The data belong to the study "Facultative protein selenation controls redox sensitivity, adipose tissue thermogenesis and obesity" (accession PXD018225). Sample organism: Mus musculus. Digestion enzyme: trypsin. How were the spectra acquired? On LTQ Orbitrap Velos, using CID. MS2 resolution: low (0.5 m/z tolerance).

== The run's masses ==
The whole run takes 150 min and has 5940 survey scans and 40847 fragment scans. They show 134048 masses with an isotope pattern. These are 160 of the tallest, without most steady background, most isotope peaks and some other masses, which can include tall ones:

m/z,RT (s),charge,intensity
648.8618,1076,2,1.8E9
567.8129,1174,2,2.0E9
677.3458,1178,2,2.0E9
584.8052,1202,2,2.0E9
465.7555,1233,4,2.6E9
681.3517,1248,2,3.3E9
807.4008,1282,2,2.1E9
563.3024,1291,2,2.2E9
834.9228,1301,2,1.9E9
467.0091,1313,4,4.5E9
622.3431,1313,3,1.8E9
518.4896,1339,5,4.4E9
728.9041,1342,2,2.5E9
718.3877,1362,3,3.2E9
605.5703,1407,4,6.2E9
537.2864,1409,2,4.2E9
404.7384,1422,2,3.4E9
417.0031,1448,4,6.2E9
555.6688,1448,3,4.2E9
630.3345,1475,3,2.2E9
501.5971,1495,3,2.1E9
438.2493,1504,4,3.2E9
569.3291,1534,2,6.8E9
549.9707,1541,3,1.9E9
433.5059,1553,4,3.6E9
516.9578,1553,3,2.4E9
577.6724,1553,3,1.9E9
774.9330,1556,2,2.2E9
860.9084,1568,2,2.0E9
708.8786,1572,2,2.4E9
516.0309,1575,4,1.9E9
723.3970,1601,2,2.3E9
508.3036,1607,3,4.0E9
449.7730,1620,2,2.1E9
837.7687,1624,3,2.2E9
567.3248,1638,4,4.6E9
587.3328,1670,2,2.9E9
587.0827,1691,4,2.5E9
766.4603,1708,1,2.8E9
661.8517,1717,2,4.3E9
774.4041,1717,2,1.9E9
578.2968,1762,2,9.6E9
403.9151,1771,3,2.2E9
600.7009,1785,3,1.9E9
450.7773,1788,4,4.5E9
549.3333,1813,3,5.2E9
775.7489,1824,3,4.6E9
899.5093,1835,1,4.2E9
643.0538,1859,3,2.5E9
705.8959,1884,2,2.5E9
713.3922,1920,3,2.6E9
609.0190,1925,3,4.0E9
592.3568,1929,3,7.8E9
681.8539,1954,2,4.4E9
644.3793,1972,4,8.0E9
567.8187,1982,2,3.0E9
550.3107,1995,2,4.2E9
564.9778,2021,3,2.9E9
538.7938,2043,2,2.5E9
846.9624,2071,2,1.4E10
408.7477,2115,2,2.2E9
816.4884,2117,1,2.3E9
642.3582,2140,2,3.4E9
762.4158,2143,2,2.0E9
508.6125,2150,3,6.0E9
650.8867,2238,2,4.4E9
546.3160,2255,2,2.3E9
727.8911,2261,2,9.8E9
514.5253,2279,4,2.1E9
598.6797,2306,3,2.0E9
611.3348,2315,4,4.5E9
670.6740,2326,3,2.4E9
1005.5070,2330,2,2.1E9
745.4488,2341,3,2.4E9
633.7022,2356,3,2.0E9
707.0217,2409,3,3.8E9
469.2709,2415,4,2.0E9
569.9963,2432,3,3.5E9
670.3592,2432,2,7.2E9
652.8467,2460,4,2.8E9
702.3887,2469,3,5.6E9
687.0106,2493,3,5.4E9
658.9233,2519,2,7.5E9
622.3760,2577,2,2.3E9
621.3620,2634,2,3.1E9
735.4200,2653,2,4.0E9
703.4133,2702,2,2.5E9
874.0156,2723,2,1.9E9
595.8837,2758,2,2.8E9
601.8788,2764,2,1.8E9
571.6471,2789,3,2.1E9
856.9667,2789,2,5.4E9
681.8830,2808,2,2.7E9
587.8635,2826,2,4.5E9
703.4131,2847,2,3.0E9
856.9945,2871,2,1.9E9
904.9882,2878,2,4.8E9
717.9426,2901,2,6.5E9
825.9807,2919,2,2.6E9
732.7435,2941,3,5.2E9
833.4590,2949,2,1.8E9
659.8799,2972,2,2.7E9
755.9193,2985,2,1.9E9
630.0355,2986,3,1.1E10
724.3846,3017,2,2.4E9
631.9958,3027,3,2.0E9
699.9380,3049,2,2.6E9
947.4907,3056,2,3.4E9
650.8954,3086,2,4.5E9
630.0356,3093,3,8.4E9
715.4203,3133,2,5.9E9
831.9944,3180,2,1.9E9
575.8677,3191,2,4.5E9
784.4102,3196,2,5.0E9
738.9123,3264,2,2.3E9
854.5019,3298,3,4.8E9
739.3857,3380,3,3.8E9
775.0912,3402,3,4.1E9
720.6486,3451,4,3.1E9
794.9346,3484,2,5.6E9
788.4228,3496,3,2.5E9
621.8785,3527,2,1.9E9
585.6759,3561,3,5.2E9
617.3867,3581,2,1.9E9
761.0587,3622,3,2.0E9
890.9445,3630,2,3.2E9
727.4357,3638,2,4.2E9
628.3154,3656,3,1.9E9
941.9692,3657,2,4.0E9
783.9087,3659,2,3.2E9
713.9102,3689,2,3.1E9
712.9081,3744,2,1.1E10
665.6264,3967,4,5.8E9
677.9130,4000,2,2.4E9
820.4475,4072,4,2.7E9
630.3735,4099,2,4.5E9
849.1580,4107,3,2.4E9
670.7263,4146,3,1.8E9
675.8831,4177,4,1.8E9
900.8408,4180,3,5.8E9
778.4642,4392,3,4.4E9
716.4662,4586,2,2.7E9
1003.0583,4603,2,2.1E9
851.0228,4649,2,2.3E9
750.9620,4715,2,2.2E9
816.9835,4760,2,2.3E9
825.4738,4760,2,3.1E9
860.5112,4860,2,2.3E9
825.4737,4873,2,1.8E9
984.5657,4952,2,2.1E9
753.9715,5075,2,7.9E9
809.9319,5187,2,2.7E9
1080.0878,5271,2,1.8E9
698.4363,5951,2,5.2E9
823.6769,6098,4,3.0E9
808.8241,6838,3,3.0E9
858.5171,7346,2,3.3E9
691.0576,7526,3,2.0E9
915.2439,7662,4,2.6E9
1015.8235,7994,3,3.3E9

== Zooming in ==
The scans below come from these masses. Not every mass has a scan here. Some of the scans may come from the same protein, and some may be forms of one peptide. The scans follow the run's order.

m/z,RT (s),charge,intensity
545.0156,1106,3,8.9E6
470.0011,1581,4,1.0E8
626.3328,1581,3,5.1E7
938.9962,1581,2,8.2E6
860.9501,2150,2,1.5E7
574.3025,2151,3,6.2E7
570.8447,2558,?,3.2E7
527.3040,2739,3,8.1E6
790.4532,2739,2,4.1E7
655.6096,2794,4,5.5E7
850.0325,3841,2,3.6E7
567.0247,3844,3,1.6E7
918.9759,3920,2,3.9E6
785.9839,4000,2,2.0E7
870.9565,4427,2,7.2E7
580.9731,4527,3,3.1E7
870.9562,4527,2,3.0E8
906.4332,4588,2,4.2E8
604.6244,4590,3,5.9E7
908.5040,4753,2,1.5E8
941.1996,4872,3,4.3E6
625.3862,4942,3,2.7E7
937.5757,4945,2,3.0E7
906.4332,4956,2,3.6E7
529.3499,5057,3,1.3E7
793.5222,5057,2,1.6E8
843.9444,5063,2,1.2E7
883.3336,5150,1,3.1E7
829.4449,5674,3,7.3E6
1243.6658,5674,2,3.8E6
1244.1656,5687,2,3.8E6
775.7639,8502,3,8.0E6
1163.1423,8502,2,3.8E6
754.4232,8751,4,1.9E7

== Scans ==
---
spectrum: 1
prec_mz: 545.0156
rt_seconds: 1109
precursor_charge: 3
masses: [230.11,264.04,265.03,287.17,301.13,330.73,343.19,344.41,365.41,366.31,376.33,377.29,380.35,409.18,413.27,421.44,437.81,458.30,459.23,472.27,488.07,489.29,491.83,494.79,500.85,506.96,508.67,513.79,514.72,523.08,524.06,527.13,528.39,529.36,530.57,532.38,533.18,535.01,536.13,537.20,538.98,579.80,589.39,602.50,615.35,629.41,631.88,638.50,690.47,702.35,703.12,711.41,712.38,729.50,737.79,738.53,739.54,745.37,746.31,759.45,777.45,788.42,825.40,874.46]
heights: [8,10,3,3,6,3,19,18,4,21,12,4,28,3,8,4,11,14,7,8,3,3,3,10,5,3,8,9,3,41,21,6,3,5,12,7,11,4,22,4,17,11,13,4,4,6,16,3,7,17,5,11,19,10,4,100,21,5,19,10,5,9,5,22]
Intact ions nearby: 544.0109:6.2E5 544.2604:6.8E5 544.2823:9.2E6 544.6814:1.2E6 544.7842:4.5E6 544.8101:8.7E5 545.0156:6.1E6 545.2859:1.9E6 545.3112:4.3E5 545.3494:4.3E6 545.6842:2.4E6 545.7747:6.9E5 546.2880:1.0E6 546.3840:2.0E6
Interpretation: (tmt)-LFVIGGRDGLK(tmt) (0.70)
From: Kelch-like protein 1 (Klhl1, Q9JI74), if the peptide is right
Peak labels: {"y(1)": 376.33, "y(6)": 874.46, "y(6)++": 437.81, "y(8)++": 523.08, "b(1)": 343.19, "b(3)": 589.39, "b(4)": 702.35, "b(5)": 759.45, "b(5)++": 380.35, "b(10)++": 629.41, "y(8)-H2O++": 513.79, "precursor-H2O+++": 538.98, "y(1) iso1": 377.29}

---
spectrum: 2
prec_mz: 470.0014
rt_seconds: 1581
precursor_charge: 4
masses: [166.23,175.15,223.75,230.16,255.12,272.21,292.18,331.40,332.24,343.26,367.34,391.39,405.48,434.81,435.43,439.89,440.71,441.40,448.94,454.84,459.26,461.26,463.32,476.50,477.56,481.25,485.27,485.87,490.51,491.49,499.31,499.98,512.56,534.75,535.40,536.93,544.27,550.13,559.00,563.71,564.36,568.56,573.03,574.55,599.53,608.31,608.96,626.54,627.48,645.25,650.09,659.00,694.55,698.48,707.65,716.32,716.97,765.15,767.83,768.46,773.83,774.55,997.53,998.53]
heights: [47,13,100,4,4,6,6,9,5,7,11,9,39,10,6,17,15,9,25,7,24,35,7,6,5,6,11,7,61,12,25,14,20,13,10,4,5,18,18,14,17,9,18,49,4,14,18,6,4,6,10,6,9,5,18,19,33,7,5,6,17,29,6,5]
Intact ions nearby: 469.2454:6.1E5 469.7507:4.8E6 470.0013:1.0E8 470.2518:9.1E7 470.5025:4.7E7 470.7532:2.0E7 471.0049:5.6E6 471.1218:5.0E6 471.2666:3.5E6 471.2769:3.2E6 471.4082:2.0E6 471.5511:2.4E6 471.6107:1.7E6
Interpretation: (tmt)-RLFYSTFATDDRR (0.90)
From: Enoyl-CoA hydratase, mitochondrial (Echs1, Q8BH95)
Peak labels: {"y(1)": 175.15, "y(2)": 331.40, "y(2)++": 166.23, "y(3)++": 223.75, "y(6)++": 367.34, "y(9)++": 534.75, "b(4)++": 405.48, "b(5)++": 448.94, "b(6)": 997.53, "b(7)++": 573.03, "b(8)++": 608.31, "b(9)++": 659.00, "b(11)++": 773.83, "b(12)+++": 568.56, "y(4)-NH3": 544.27, "y(5)-NH3": 645.25, "b(2)-H2O": 481.25, "b(8)-H2O++": 599.53, "b(9)-H2O++": 650.09, "b(2) or b(6)++": 499.31, "b(10)++ or y(6)-NH3": 716.32, "b(6) iso1": 998.53}

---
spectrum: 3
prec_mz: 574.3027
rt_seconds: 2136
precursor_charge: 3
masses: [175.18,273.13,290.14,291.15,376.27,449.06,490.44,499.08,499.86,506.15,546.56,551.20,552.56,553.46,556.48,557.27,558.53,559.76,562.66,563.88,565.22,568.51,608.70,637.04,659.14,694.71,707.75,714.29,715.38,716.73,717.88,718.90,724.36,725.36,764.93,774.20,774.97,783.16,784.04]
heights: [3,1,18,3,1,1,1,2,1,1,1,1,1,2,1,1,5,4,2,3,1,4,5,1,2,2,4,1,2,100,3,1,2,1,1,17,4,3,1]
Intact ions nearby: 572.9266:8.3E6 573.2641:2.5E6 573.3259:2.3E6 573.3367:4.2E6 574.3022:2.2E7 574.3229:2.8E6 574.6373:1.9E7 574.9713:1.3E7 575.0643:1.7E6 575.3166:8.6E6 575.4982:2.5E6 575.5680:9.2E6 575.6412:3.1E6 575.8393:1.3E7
Against scan 2, this peptide measures about 156.09 Da lighter. Recurring here: scan 2's b(8)++, b(11)++ and y(1).
Interpretation: (tmt)-RLFYSTFATDDR (0.99)
From: Enoyl-CoA hydratase, mitochondrial (Echs1, Q8BH95)
Peak labels: {"y(1)": 175.18, "y(2)": 290.14, "b(8)++": 608.70, "b(10)++": 716.73, "b(11)++": 774.20, "b(7)-H2O++": 563.88, "precursor-H2O+++": 568.51}

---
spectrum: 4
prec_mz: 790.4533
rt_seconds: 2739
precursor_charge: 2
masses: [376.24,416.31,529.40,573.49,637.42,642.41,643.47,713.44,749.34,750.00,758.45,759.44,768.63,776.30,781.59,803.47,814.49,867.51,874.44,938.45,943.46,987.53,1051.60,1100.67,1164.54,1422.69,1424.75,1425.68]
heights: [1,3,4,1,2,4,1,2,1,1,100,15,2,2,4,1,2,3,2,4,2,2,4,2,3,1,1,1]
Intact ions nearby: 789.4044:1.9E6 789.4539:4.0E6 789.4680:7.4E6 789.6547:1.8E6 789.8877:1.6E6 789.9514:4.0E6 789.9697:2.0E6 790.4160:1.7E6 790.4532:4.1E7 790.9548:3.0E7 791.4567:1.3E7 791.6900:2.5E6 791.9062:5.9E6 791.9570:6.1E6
Interpretation: (tmt)-WIIATENM(ox)K(tmt) (0.99)
From: Large ribosomal subunit protein uL2m (Mrpl2, Q9D773)
Peak labels: {"y(1)": 376.24, "y(3)": 637.42, "y(5)": 867.51, "y(6)": 938.45, "y(7)": 1051.60, "y(8)": 1164.54, "b(1)": 416.31, "b(2)": 529.40, "b(3)": 642.41, "b(4)": 713.44, "b(5)": 814.49, "b(6)": 943.46, "precursor-H2O++": 781.59, "b(3) iso1": 643.47}

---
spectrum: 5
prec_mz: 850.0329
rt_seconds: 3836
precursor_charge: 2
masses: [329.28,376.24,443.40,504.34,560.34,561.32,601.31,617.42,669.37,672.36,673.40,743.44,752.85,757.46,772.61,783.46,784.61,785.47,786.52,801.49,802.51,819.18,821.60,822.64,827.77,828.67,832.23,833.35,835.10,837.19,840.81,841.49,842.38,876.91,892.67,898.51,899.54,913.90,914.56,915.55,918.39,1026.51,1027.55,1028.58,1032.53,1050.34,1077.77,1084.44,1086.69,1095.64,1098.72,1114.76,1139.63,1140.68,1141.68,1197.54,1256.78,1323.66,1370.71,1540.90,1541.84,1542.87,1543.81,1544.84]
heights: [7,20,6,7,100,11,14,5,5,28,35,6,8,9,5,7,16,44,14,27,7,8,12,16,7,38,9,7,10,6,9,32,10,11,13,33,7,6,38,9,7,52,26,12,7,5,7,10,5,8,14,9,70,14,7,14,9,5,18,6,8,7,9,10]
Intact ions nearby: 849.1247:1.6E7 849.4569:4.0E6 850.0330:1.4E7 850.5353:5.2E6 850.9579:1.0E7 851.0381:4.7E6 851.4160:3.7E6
Interpretation: (tmt)-VNGTAIIQLPSK(tmt) (0.99)
From: Large ribosomal subunit protein uL2m (Mrpl2, Q9D773)
Peak labels: {"y(1)": 376.24, "y(3)": 560.34, "y(4)": 673.40, "y(5)": 801.49, "y(6)": 914.56, "y(8)": 1098.72, "y(10)": 1256.78, "y(11)": 1370.71, "b(1)": 329.28, "b(2)": 443.40, "b(4)": 601.31, "b(5)": 672.36, "b(6)": 785.47, "b(7)": 898.51, "b(8)": 1026.51, "b(9)": 1139.63, "b(11)": 1323.66, "y(5)-H2O": 783.46, "a(6)": 757.46, "precursor-H2O++": 840.81, "y(3) iso1": 561.32, "b(6) iso1": 786.52, "y(5) iso1": 802.51, "b(7) iso1": 899.54, "y(6) iso1": 915.55, "b(9) iso1": 1140.68}

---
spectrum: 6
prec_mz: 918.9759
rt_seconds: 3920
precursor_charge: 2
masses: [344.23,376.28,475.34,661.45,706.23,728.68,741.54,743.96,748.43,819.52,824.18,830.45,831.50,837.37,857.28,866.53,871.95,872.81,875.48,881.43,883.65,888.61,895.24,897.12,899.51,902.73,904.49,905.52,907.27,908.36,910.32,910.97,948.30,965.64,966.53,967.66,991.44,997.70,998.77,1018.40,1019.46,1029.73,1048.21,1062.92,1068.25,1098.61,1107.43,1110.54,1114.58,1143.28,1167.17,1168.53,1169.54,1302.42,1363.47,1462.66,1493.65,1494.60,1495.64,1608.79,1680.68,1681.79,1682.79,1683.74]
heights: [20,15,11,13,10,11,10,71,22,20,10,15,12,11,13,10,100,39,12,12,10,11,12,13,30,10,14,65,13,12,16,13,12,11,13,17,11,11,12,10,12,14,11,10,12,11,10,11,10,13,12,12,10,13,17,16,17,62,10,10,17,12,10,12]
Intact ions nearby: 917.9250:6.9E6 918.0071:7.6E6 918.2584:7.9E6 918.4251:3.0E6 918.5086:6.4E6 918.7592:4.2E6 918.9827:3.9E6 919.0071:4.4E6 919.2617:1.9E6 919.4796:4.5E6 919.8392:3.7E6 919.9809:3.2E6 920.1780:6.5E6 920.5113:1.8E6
Interpretation: (tmt)-NPC(nem)AMFASGEVK(tmt) (0.90)
From: Supervillin (Svil, Q8K4L3)
Peak labels: {"y(1)": 376.28, "y(2)": 475.34, "y(4)": 661.45, "y(5)": 748.43, "y(6)": 819.52, "y(7)": 966.53, "y(9)": 1168.53, "y(11)": 1493.65, "b(1)": 344.23, "b(6)": 1018.40, "y(9) iso1": 1169.54}

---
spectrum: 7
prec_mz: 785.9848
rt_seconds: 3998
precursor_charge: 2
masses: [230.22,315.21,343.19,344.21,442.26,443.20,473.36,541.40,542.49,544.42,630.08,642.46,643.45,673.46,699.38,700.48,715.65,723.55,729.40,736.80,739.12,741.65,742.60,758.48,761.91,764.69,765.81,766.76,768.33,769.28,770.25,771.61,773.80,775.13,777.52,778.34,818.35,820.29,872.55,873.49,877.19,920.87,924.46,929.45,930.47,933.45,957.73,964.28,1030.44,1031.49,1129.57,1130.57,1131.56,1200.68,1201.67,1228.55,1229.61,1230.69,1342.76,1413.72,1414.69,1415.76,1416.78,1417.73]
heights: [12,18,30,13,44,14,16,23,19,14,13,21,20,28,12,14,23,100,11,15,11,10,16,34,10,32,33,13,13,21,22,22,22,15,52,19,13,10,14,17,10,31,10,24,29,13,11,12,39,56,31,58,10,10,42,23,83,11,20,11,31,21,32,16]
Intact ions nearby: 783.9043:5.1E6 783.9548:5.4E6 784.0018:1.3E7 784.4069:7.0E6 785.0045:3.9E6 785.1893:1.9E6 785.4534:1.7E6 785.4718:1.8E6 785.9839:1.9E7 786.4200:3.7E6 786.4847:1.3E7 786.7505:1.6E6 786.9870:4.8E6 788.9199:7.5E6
Interpretation: (tmt)-LVVTGPQYLPVR (0.99)
From: Mitochondrial proton/calcium exchanger protein (Letm1, Q9Z2I0)
Peak labels: {"y(7)": 872.55, "y(8)": 929.45, "y(9)": 1030.44, "y(10)": 1129.57, "y(11)": 1228.55, "b(1)": 343.19, "b(2)": 442.26, "b(3)": 541.40, "b(4)": 642.46, "b(5)": 699.38, "b(7)": 924.46, "b(9)": 1200.68, "a(1)": 315.21, "b(2) iso1": 443.20}

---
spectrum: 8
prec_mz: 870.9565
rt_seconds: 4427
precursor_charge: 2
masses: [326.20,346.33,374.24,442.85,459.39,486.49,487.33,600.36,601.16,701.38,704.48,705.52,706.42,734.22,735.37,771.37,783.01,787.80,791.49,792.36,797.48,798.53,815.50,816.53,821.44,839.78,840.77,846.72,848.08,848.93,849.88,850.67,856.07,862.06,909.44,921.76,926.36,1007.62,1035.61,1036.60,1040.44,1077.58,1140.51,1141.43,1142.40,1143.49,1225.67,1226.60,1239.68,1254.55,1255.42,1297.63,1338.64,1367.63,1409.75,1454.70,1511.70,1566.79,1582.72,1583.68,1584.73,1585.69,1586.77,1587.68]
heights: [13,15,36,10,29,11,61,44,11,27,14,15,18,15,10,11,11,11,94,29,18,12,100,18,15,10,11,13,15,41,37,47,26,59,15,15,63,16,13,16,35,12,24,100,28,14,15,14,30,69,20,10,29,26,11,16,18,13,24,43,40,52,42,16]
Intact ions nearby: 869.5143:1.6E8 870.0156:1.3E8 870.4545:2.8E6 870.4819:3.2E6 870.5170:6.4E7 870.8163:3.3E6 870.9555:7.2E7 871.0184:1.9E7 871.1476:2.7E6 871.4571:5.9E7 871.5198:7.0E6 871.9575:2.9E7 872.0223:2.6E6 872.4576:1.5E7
Interpretation: (tmt)-GSIITNPC(nem)VVC(nem)R (0.99)
From: DnaJ homolog subfamily A member 3, mitochondrial (Dnaja3, Q99M87)
Peak labels: {"y(6)": 926.36, "y(7)": 1040.44, "y(8)": 1141.43, "y(9)": 1254.55, "y(10)": 1367.63, "y(11)": 1454.70, "b(2)": 374.24, "b(3)": 487.33, "b(4)": 600.36, "b(5)": 701.38, "b(6)": 815.50, "b(8)": 1140.51, "b(9)": 1239.68, "b(10)": 1338.64, "b(11)": 1566.79, "b(6)-H2O": 797.48, "a(2)": 346.33, "a(3)": 459.39, "precursor-H2O++": 862.06, "b(6)-H2O iso1": 798.53, "b(6) iso1": 816.53, "y(8) iso1": 1142.40, "y(9) iso1": 1255.42}

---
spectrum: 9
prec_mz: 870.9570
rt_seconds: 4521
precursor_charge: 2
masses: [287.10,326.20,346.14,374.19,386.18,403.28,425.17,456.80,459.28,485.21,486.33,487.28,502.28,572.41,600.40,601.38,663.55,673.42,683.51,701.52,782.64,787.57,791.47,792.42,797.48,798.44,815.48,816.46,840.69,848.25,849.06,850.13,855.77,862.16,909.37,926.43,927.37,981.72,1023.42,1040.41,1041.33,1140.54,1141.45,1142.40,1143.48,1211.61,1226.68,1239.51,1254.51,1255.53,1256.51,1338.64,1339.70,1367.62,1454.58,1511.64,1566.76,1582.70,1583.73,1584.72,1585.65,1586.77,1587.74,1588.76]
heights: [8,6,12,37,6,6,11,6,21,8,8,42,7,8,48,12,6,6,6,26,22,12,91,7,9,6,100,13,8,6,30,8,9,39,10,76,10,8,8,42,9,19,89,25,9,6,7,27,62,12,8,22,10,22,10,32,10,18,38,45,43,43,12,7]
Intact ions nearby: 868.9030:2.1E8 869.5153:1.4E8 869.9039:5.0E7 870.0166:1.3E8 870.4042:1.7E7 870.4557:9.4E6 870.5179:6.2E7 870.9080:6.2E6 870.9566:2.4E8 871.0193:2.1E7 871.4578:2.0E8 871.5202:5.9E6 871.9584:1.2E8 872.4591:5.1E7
Same precursor as scan 8, but 2 min later. Recurring here: scan 8's b(10), b(11), y(6), y(7), y(8), y(9), y(10) and y(11).
Interpretation: (tmt)-GSIITNPC(nem)VVC(nem)R (0.99)
From: DnaJ homolog subfamily A member 3, mitochondrial (Dnaja3, Q99M87)
Peak labels: {"y(2)": 403.28, "y(3)": 502.28, "y(6)": 926.43, "y(7)": 1040.41, "y(8)": 1141.45, "y(9)": 1254.51, "y(10)": 1367.62, "y(11)": 1454.58, "b(1)": 287.10, "b(2)": 374.19, "b(3)": 487.28, "b(4)": 600.40, "b(5)": 701.52, "b(6)": 815.48, "b(8)": 1140.54, "b(9)": 1239.51, "b(10)": 1338.64, "b(11)": 1566.76, "y(2)-NH3": 386.18, "y(3)-NH3": 485.21, "y(6)-NH3": 909.37, "y(7)-NH3": 1023.42, "b(5)-H2O": 683.51, "b(6)-H2O": 797.48, "a(2)": 346.14, "a(3)": 459.28, "a(4)": 572.41, "a(5)": 673.42, "a(9)": 1211.61, "precursor-H2O++": 862.16, "b(6) iso1": 816.46, "y(6) iso1": 927.37, "y(7) iso1": 1041.33, "y(8) iso1": 1142.40, "y(9) iso1": 1255.53, "b(10) iso1": 1339.70}

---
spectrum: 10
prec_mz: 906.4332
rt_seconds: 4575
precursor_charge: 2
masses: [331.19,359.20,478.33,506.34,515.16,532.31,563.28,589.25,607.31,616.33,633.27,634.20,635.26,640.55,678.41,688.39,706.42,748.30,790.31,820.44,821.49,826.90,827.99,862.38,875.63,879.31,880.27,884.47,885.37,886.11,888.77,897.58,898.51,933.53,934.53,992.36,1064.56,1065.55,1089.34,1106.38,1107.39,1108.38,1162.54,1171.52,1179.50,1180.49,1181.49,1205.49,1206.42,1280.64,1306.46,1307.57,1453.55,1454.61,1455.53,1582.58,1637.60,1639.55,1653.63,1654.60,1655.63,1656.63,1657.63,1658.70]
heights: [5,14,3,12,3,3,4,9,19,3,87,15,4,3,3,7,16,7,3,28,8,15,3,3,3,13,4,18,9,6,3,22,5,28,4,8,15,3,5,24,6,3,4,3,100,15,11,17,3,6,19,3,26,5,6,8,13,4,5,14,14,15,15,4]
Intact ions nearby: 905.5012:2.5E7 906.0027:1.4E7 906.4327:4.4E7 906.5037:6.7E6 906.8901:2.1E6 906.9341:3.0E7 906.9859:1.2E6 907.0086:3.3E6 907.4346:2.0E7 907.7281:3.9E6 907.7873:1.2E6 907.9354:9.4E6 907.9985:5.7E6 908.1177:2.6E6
Interpretation: (tmt)-EFTVNIMDTC(nem)ER (0.99)
From: DnaJ homolog subfamily A member 3, mitochondrial (Dnaja3, Q99M87)
Peak labels: {"y(3)": 532.31, "y(4)": 633.27, "y(5)": 748.30, "y(6)": 879.31, "y(7)": 992.36, "y(8)": 1106.38, "y(9)": 1205.49, "y(10)": 1306.46, "y(11)": 1453.55, "b(1)": 359.20, "b(2)": 506.34, "b(3)": 607.31, "b(4)": 706.42, "b(5)": 820.44, "b(6)": 933.53, "b(7)": 1064.56, "b(8)": 1179.50, "b(9)": 1280.64, "b(11)": 1637.60, "y(3)-NH3": 515.16, "y(4)-NH3": 616.33, "y(6)-NH3": 862.38, "y(8)-NH3": 1089.34, "b(3)-H2O": 589.25, "b(4)-H2O": 688.39, "b(8)-NH3": 1162.54, "a(1)": 331.19, "a(2)": 478.33, "a(4)": 678.41, "precursor-H2O++": 897.58, "y(4) iso1": 634.20, "b(5) iso1": 821.49, "y(6) iso1": 880.27, "b(6) iso1": 934.53, "b(7) iso1": 1065.55, "y(8) iso1": 1107.39, "b(8) iso1": 1180.49, "y(9) iso1": 1206.42, "y(10) iso1": 1307.57, "y(11) iso1": 1454.61}

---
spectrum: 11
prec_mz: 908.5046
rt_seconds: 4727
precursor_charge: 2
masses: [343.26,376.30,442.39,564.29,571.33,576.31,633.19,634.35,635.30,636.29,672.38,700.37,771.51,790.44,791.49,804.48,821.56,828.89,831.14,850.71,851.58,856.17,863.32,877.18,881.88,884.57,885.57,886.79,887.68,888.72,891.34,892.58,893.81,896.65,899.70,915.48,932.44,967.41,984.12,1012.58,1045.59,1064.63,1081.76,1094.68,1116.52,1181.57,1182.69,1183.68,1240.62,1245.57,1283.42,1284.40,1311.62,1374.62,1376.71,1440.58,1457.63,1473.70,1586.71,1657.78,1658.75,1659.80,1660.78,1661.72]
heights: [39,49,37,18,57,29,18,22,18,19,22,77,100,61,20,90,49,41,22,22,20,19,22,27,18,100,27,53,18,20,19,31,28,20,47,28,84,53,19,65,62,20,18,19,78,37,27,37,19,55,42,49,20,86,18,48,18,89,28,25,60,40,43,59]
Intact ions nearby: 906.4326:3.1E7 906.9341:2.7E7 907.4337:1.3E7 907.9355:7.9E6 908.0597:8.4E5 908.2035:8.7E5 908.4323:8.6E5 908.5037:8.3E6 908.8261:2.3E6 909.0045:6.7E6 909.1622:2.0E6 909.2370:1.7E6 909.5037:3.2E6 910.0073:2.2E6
Interpretation: (tmt)-LVEEAIQC(nem)AEK(tmt) (0.99)
From: Enoyl-CoA hydratase, mitochondrial (Echs1, Q8BH95)
Peak labels: {"y(1)": 376.30, "y(3)": 576.31, "y(4)": 804.48, "y(5)": 932.44, "y(6)": 1045.59, "y(7)": 1116.52, "y(8)": 1245.57, "y(9)": 1374.62, "y(10)": 1473.70, "b(1)": 343.26, "b(2)": 442.39, "b(3)": 571.33, "b(4)": 700.37, "b(5)": 771.51, "b(6)": 884.57, "b(7)": 1012.58, "b(8)": 1240.62, "b(9)": 1311.62, "b(10)": 1440.58, "y(5)-NH3": 915.48, "a(4)": 672.38, "precursor-H2O++": 899.70, "b(6) iso1": 885.57}

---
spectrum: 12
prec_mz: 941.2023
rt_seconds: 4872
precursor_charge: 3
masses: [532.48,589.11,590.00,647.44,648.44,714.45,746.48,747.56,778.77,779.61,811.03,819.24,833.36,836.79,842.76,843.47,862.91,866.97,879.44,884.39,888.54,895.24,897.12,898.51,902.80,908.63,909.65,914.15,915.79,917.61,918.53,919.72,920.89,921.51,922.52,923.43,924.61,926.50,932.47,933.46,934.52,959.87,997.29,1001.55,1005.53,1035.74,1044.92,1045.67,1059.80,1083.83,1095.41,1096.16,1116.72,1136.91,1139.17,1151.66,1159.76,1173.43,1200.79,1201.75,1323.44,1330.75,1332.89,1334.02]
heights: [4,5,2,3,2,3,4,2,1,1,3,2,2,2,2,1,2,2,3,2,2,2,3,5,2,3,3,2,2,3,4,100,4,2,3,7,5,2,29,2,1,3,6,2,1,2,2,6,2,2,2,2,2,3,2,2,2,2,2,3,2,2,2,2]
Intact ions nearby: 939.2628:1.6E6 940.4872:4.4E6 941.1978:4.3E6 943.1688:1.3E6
Interpretation: no peptide assigned

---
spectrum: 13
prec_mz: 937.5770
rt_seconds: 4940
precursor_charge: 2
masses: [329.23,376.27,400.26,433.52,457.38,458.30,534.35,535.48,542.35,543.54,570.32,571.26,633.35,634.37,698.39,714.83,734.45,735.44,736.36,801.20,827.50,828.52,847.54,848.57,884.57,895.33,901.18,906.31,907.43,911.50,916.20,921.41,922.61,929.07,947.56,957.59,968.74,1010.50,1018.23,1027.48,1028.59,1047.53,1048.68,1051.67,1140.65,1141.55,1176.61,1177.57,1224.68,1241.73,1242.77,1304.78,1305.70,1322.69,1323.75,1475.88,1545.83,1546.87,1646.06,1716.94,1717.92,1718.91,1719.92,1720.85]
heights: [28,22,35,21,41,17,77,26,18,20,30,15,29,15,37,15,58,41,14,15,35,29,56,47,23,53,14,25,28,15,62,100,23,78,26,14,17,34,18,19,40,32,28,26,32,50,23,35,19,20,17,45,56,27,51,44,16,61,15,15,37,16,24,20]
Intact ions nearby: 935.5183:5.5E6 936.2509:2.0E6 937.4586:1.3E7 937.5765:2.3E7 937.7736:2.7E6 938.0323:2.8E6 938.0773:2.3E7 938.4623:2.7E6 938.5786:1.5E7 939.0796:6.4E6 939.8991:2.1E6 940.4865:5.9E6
Interpretation: (tmt)-VAGIQETVLTVTGK(tmt) (0.99)
From: Supervillin (Svil, Q8K4L3)
Peak labels: {"y(1)": 376.27, "y(3)": 534.35, "y(4)": 633.35, "y(5)": 734.45, "y(6)": 847.54, "y(8)": 1047.53, "y(9)": 1176.61, "y(10)": 1304.78, "y(13)": 1545.83, "b(1)": 329.23, "b(2)": 400.26, "b(3)": 457.38, "b(4)": 570.32, "b(5)": 698.39, "b(6)": 827.50, "b(8)": 1027.48, "b(9)": 1140.65, "b(10)": 1241.73, "b(7)-NH3": 911.50, "b(10)-NH3": 1224.68, "b(11)-H2O": 1322.69, "b(11)-NH3": 1323.75, "a(4)": 542.35, "b(3) iso1": 458.30, "y(3) iso1": 535.48, "b(4) iso1": 571.26, "y(4) iso1": 634.37, "b(10) iso1": 1242.77}

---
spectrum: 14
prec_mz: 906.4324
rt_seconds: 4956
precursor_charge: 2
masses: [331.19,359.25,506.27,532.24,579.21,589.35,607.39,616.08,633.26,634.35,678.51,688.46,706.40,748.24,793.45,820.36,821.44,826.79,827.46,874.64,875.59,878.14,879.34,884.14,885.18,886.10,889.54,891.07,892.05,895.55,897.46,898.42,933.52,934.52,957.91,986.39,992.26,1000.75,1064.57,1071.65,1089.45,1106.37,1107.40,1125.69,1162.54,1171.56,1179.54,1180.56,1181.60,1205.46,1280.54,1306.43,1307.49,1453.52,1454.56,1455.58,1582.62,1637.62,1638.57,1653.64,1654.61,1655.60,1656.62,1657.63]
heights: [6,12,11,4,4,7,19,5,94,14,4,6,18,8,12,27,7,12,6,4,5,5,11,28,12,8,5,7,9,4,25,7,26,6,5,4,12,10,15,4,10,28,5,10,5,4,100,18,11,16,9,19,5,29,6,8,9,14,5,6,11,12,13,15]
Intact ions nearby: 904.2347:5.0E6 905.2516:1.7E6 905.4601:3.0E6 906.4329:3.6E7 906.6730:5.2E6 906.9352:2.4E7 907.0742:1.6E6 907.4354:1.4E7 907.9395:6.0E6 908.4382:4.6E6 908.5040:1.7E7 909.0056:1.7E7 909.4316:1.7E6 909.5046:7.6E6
Same precursor as scan 10, but 6 min later. Recurring here: scan 10's y(4), y(5), y(6), y(7), y(8), y(9), y(10) and y(11).
Interpretation: (tmt)-EFTVNIMDTC(nem)ER (0.99)
From: DnaJ homolog subfamily A member 3, mitochondrial (Dnaja3, Q99M87)
Peak labels: {"y(3)": 532.24, "y(4)": 633.26, "y(5)": 748.24, "y(6)": 879.34, "y(7)": 992.26, "y(8)": 1106.37, "y(9)": 1205.46, "y(10)": 1306.43, "y(11)": 1453.52, "b(1)": 359.25, "b(2)": 506.27, "b(3)": 607.39, "b(4)": 706.40, "b(5)": 820.36, "b(6)": 933.52, "b(7)": 1064.57, "b(8)": 1179.54, "b(9)": 1280.54, "b(11)": 1637.62, "y(4)-NH3": 616.08, "y(8)-NH3": 1089.45, "b(3)-H2O": 589.35, "b(4)-H2O": 688.46, "b(8)-NH3": 1162.54, "a(1)": 331.19, "a(3)": 579.21, "a(4)": 678.51, "precursor-H2O++": 897.46, "y(4) iso1": 634.35, "b(5) iso1": 821.44, "b(6) iso1": 934.52, "y(8) iso1": 1107.40, "b(8) iso1": 1180.56, "y(10) iso1": 1307.49, "y(11) iso1": 1454.56, "b(11) iso1": 1638.57}

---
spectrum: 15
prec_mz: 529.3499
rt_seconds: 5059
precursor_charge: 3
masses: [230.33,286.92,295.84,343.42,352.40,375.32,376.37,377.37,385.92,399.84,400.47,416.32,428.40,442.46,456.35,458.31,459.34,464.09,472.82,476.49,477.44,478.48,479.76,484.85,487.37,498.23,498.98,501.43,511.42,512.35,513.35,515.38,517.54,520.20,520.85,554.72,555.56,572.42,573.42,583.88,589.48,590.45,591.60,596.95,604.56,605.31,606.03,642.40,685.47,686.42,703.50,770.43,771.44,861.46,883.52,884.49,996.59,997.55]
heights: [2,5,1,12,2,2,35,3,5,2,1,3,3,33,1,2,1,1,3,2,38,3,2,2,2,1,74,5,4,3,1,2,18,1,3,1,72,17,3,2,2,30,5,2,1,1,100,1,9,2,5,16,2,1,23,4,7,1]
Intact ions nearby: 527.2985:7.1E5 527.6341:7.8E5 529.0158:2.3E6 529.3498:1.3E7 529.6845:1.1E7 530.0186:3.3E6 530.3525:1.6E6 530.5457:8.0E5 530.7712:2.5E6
Interpretation: (tmt)-LLGEQIILTK(tmt) (0.99)
From: Protein PET117 homolog, mitochondrial (Pet117, P0DJF2)
Peak labels: {"y(1)": 376.37, "y(2)": 477.44, "y(3)": 590.45, "y(4)": 703.50, "y(6)++": 472.82, "b(1)": 343.42, "b(5)": 770.43, "b(5)++": 385.92, "b(6)": 883.52, "b(6)++": 442.46, "b(7)": 996.59, "b(7)++": 498.98, "b(8)++": 555.56, "b(9)++": 606.03, "y(3)-H2O": 572.42, "y(4)-H2O": 685.47, "a(2)": 428.40, "y(1) iso1": 377.37, "y(2) iso1": 478.48, "y(3) iso1": 591.60, "y(4)-H2O iso1": 686.42, "b(5) iso1": 771.44, "b(6) iso1": 884.49, "b(7) iso1": 997.55}

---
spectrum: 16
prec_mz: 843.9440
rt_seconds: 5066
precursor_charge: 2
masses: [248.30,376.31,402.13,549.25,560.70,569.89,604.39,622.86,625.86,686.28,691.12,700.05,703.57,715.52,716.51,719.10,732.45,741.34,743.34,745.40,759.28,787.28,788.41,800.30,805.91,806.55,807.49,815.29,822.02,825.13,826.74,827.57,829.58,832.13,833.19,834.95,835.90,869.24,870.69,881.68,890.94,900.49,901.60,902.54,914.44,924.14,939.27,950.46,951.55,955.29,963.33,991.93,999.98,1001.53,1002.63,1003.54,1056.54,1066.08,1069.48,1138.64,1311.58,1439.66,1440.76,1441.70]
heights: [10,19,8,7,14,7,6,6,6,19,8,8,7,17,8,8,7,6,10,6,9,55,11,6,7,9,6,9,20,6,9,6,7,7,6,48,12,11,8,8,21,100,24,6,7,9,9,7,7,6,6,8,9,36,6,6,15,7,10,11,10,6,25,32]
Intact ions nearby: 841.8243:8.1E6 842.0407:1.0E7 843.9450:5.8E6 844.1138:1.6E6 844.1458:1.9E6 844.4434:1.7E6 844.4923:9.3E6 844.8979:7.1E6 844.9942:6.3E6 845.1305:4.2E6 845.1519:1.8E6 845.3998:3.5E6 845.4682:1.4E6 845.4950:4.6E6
Interpretation: (ac)-MDLFHTPAGALDK(tmt) (0.99)
From: 2'-5'-oligoadenylate synthase 3 (Oas3, Q8VI93)
Peak labels: {"y(1)": 376.31, "y(3)": 604.39, "y(5)": 732.45, "y(7)": 900.49, "y(8)": 1001.53, "y(9)": 1138.64, "y(9)++": 569.89, "y(11)++": 700.05, "b(3)": 402.13, "b(4)": 549.25, "b(5)": 686.28, "b(6)": 787.28, "b(8)": 955.29, "b(12)": 1311.58, "y(11)-H2O++": 691.12, "precursor-H2O++": 834.95, "b(6) iso1": 788.41, "y(7) iso1": 901.60, "y(8) iso1": 1002.63}

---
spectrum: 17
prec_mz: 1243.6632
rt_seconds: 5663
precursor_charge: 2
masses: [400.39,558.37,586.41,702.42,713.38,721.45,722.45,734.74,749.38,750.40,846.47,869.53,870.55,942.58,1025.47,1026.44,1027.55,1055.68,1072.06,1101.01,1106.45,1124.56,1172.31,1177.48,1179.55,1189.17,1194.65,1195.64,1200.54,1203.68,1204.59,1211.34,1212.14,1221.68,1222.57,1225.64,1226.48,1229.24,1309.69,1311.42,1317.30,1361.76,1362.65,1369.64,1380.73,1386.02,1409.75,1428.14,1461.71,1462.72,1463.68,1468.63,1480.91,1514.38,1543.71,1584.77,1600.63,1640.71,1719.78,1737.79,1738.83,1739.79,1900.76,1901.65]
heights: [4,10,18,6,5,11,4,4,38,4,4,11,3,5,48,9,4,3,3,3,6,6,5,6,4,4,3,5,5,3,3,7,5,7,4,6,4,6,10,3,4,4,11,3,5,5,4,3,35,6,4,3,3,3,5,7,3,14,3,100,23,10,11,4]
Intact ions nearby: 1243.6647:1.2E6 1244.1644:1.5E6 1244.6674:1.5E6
Interpretation: (tmt)-LGWYPPYAANVPPEAYVPPR (0.99)
From: Lysyl oxidase homolog 1 (Loxl1, P97873)
Peak labels: {"y(6)": 702.42, "y(9)": 1025.47, "y(10)": 1124.56, "y(12)": 1309.69, "y(13)": 1380.73, "y(14)": 1543.71, "y(15)": 1640.71, "y(16)": 1737.79, "y(16)++": 869.53, "y(17)": 1900.76, "b(2)": 400.39, "b(3)": 586.41, "b(4)": 749.38, "b(5)": 846.47, "b(8)": 1177.48, "b(10)": 1362.65, "b(11)": 1461.71, "y(11)-NH3": 1221.68, "y(16)-H2O": 1719.78, "a(3)": 558.37, "a(4)": 721.45, "b(4) iso1": 750.40, "y(9) iso1": 1026.44, "y(11)-NH3 iso1": 1222.57, "b(11) iso1": 1462.72, "y(16) iso1": 1738.83, "y(17) iso1": 1901.65}

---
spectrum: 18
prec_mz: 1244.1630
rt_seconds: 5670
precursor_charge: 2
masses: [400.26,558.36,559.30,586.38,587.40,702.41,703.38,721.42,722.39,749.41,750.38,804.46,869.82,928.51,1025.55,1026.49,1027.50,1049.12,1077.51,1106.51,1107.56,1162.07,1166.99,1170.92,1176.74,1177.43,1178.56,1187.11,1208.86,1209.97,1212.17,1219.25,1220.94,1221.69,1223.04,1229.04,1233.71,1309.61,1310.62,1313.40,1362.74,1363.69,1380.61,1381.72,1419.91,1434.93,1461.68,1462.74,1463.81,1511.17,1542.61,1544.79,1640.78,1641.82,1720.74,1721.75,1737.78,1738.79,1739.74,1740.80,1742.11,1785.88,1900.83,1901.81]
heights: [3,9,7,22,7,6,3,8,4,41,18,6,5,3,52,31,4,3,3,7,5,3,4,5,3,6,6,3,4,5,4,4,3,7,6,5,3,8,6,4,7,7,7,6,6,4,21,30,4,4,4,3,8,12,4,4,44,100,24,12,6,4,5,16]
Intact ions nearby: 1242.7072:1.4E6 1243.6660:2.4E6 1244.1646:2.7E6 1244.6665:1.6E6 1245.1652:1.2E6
Against scan 17, the neutral mass is about 1.00 Da heavier. Recurring here: scan 17's b(2), b(3), b(4), y(6) and y(9).
Interpretation: (tmt)-LGWYPPYAAN(deam)VPPEAYVPPR (0.60) / (tmt)-LGWYPPYAANVPPEAYVPPR isolated at M+1 (0.30)
The extra dalton could be deamidation or an isotope peak.
From: Lysyl oxidase homolog 1 (Loxl1, P97873)
Peak labels, taking the likeliest candidate: {"y(6)": 702.41, "y(8)": 928.51, "y(9)": 1025.55, "y(14)": 1544.79, "y(15)": 1641.82, "y(16)": 1738.79, "y(17)": 1901.81, "b(2)": 400.26, "b(3)": 586.38, "b(4)": 749.41, "b(11)": 1462.74, "b(14)": 1785.88, "y(11)-H2O": 1221.69, "a(3)": 558.36, "a(4)": 721.42, "b(3) iso1": 587.40, "y(6) iso1": 703.38, "b(4) iso1": 750.38, "y(9) iso1": 1026.49, "b(11) iso1": 1463.81, "y(16) iso1": 1739.74}

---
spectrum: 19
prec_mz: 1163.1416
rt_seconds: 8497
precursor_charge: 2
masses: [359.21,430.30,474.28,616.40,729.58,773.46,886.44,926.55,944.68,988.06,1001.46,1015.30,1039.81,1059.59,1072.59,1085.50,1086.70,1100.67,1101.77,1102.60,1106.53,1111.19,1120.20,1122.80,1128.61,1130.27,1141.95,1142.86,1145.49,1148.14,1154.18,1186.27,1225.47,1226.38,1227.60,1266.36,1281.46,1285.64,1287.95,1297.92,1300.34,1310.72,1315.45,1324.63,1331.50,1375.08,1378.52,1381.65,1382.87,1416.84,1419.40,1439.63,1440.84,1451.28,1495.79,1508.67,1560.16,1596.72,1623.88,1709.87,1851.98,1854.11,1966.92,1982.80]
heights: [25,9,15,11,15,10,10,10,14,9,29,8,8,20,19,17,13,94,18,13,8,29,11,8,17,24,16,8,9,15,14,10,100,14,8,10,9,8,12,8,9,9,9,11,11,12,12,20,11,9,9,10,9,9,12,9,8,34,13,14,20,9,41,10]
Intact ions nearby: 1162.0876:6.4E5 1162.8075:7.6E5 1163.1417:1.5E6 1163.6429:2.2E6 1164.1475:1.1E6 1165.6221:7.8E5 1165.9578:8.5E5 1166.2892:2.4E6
Interpretation: (tmt)-ISWLTNGVPIEIALDDPSR (0.99)
From: Neuronal cell adhesion molecule (Nrcam, Q810U4)
Peak labels: {"y(3)": 359.21, "y(4)": 474.28, "y(7)": 773.46, "y(8)": 886.44, "y(9)": 1015.30, "y(10)": 1128.61, "y(11)": 1225.47, "y(12)": 1324.63, "y(13)": 1381.65, "y(14)": 1495.79, "y(15)": 1596.72, "y(16)": 1709.87, "y(18)": 1982.80, "b(2)": 430.30, "b(3)": 616.40, "b(4)": 729.58, "b(6)": 944.68, "b(7)": 1001.46, "b(8)": 1100.67, "b(10)": 1310.72, "b(11)": 1439.63, "b(13)": 1623.88, "b(15)": 1851.98, "b(16)": 1966.92, "b(6)-H2O": 926.55, "a(8)": 1072.59, "precursor-H2O++": 1154.18, "b(8) iso1": 1101.77, "y(11) iso1": 1226.38}

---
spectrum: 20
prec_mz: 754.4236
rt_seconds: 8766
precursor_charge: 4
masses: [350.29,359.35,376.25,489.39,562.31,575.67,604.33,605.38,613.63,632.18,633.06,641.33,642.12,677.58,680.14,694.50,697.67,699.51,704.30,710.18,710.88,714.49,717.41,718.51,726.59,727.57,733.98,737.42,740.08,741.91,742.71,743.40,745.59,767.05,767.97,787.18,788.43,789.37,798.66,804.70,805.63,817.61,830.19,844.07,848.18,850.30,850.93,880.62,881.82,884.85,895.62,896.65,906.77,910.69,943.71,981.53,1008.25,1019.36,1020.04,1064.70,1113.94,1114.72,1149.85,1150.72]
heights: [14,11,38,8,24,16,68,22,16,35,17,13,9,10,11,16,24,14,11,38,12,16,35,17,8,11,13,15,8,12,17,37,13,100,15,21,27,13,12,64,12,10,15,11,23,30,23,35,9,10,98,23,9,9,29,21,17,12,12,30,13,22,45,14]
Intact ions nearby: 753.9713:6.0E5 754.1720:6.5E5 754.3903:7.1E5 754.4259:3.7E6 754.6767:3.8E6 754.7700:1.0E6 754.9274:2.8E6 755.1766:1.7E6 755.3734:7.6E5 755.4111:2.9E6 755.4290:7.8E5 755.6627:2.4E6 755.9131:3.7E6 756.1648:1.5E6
Interpretation: (tmt)-LFEDELTLDNLTRPQLVALC(nem)K(tmt) (0.99)
From: Mitochondrial proton/calcium exchanger protein (Letm1, Q9Z2I0)
Peak labels: {"y(1)": 376.25, "y(2)": 604.33, "y(3)": 717.41, "y(4)": 788.43, "y(10)++": 741.91, "y(11)++": 798.66, "y(15)++": 1020.04, "b(10)++": 710.18, "b(11)++": 767.05, "b(12)++": 817.61, "b(13)++": 895.62, "b(15)++": 1008.25, "b(16)++": 1064.70, "b(18)++": 1149.85, "y(2) iso1": 605.38, "y(3) iso1": 718.51, "y(4) iso1": 789.37}

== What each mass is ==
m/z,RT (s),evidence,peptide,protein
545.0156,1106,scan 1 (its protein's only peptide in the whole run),(tmt)-LFVIGGRDGLK(tmt) (uncertain),"Klhl1, if the peptide is right (rests on one peptide)"
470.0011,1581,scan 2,(tmt)-RLFYSTFATDDRR,Echs1
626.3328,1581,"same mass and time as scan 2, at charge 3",(tmt)-RLFYSTFATDDRR,Echs1
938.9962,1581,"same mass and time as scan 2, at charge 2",(tmt)-RLFYSTFATDDRR,Echs1
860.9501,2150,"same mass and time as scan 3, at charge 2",(tmt)-RLFYSTFATDDR,Echs1
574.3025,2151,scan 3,(tmt)-RLFYSTFATDDR,Echs1
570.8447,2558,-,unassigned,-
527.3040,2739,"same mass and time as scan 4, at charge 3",(tmt)-WIIATENM(ox)K(tmt),Mrpl2
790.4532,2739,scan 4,(tmt)-WIIATENM(ox)K(tmt),Mrpl2
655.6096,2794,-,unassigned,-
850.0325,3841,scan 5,(tmt)-VNGTAIIQLPSK(tmt),Mrpl2
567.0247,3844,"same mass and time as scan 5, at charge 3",(tmt)-VNGTAIIQLPSK(tmt),Mrpl2
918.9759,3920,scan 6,(tmt)-NPC(nem)AMFASGEVK(tmt),Svil
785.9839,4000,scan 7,(tmt)-LVVTGPQYLPVR,Letm1
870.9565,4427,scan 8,(tmt)-GSIITNPC(nem)VVC(nem)R,Dnaja3
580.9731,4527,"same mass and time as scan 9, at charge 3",(tmt)-GSIITNPC(nem)VVC(nem)R,Dnaja3
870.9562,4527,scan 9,(tmt)-GSIITNPC(nem)VVC(nem)R,Dnaja3
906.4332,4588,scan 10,(tmt)-EFTVNIMDTC(nem)ER,Dnaja3
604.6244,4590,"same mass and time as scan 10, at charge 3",(tmt)-EFTVNIMDTC(nem)ER,Dnaja3
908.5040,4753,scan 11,(tmt)-LVEEAIQC(nem)AEK(tmt),Echs1
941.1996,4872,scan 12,unassigned,-
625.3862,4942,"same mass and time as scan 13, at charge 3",(tmt)-VAGIQETVLTVTGK(tmt),Svil
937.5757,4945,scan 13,(tmt)-VAGIQETVLTVTGK(tmt),Svil
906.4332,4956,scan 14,(tmt)-EFTVNIMDTC(nem)ER,Dnaja3
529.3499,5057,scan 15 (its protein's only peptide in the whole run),(tmt)-LLGEQIILTK(tmt),Pet117 (rests on one peptide)
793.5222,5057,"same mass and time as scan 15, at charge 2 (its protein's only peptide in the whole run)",(tmt)-LLGEQIILTK(tmt),Pet117 (rests on one peptide)
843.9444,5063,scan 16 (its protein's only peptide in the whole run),(ac)-MDLFHTPAGALDK(tmt),Oas3 (rests on one peptide)
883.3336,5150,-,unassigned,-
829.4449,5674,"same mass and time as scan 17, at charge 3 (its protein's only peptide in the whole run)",(tmt)-LGWYPPYAANVPPEAYVPPR,Loxl1 (rests on one peptide)
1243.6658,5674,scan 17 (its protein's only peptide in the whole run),(tmt)-LGWYPPYAANVPPEAYVPPR,Loxl1 (rests on one peptide)
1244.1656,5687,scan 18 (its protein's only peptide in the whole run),(tmt)-LGWYPPYAAN(deam)VPPEAYVPPR (uncertain),Loxl1 (rests on one peptide)
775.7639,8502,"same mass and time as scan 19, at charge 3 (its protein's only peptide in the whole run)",(tmt)-ISWLTNGVPIEIALDDPSR,Nrcam (rests on one peptide)
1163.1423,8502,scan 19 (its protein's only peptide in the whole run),(tmt)-ISWLTNGVPIEIALDDPSR,Nrcam (rests on one peptide)
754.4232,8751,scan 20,(tmt)-LFEDELTLDNLTRPQLVALC(nem)K(tmt),Letm1

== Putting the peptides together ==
- Scans 2, 3 and 11: 3 peptides of Enoyl-CoA hydratase, mitochondrial (Echs1, Q8BH95). These scans cover residues 218-228 and 261-273 of its 290 residues.
- Scans 4 and 5: 2 peptides of Large ribosomal subunit protein uL2m (Mrpl2, Q9D773). These scans cover residues 151-159 and 221-232 of its 306 residues.
- Scans 6 and 13: 2 peptides of Supervillin (Svil, Q8K4L3). These scans cover residues 1056-1067 and 1237-1250 of its 2170 residues.
- Scans 7 and 20: 2 peptides of Mitochondrial proton/calcium exchanger protein (Letm1, Q9Z2I0). These scans cover residues 94-105 and 310-330 of its 738 residues.
- Scans 8, 9, 10 and 14: 2 peptides of DnaJ homolog subfamily A member 3, mitochondrial (Dnaja3, Q99M87). These scans cover residues 227-238 and 282-293 of its 480 residues.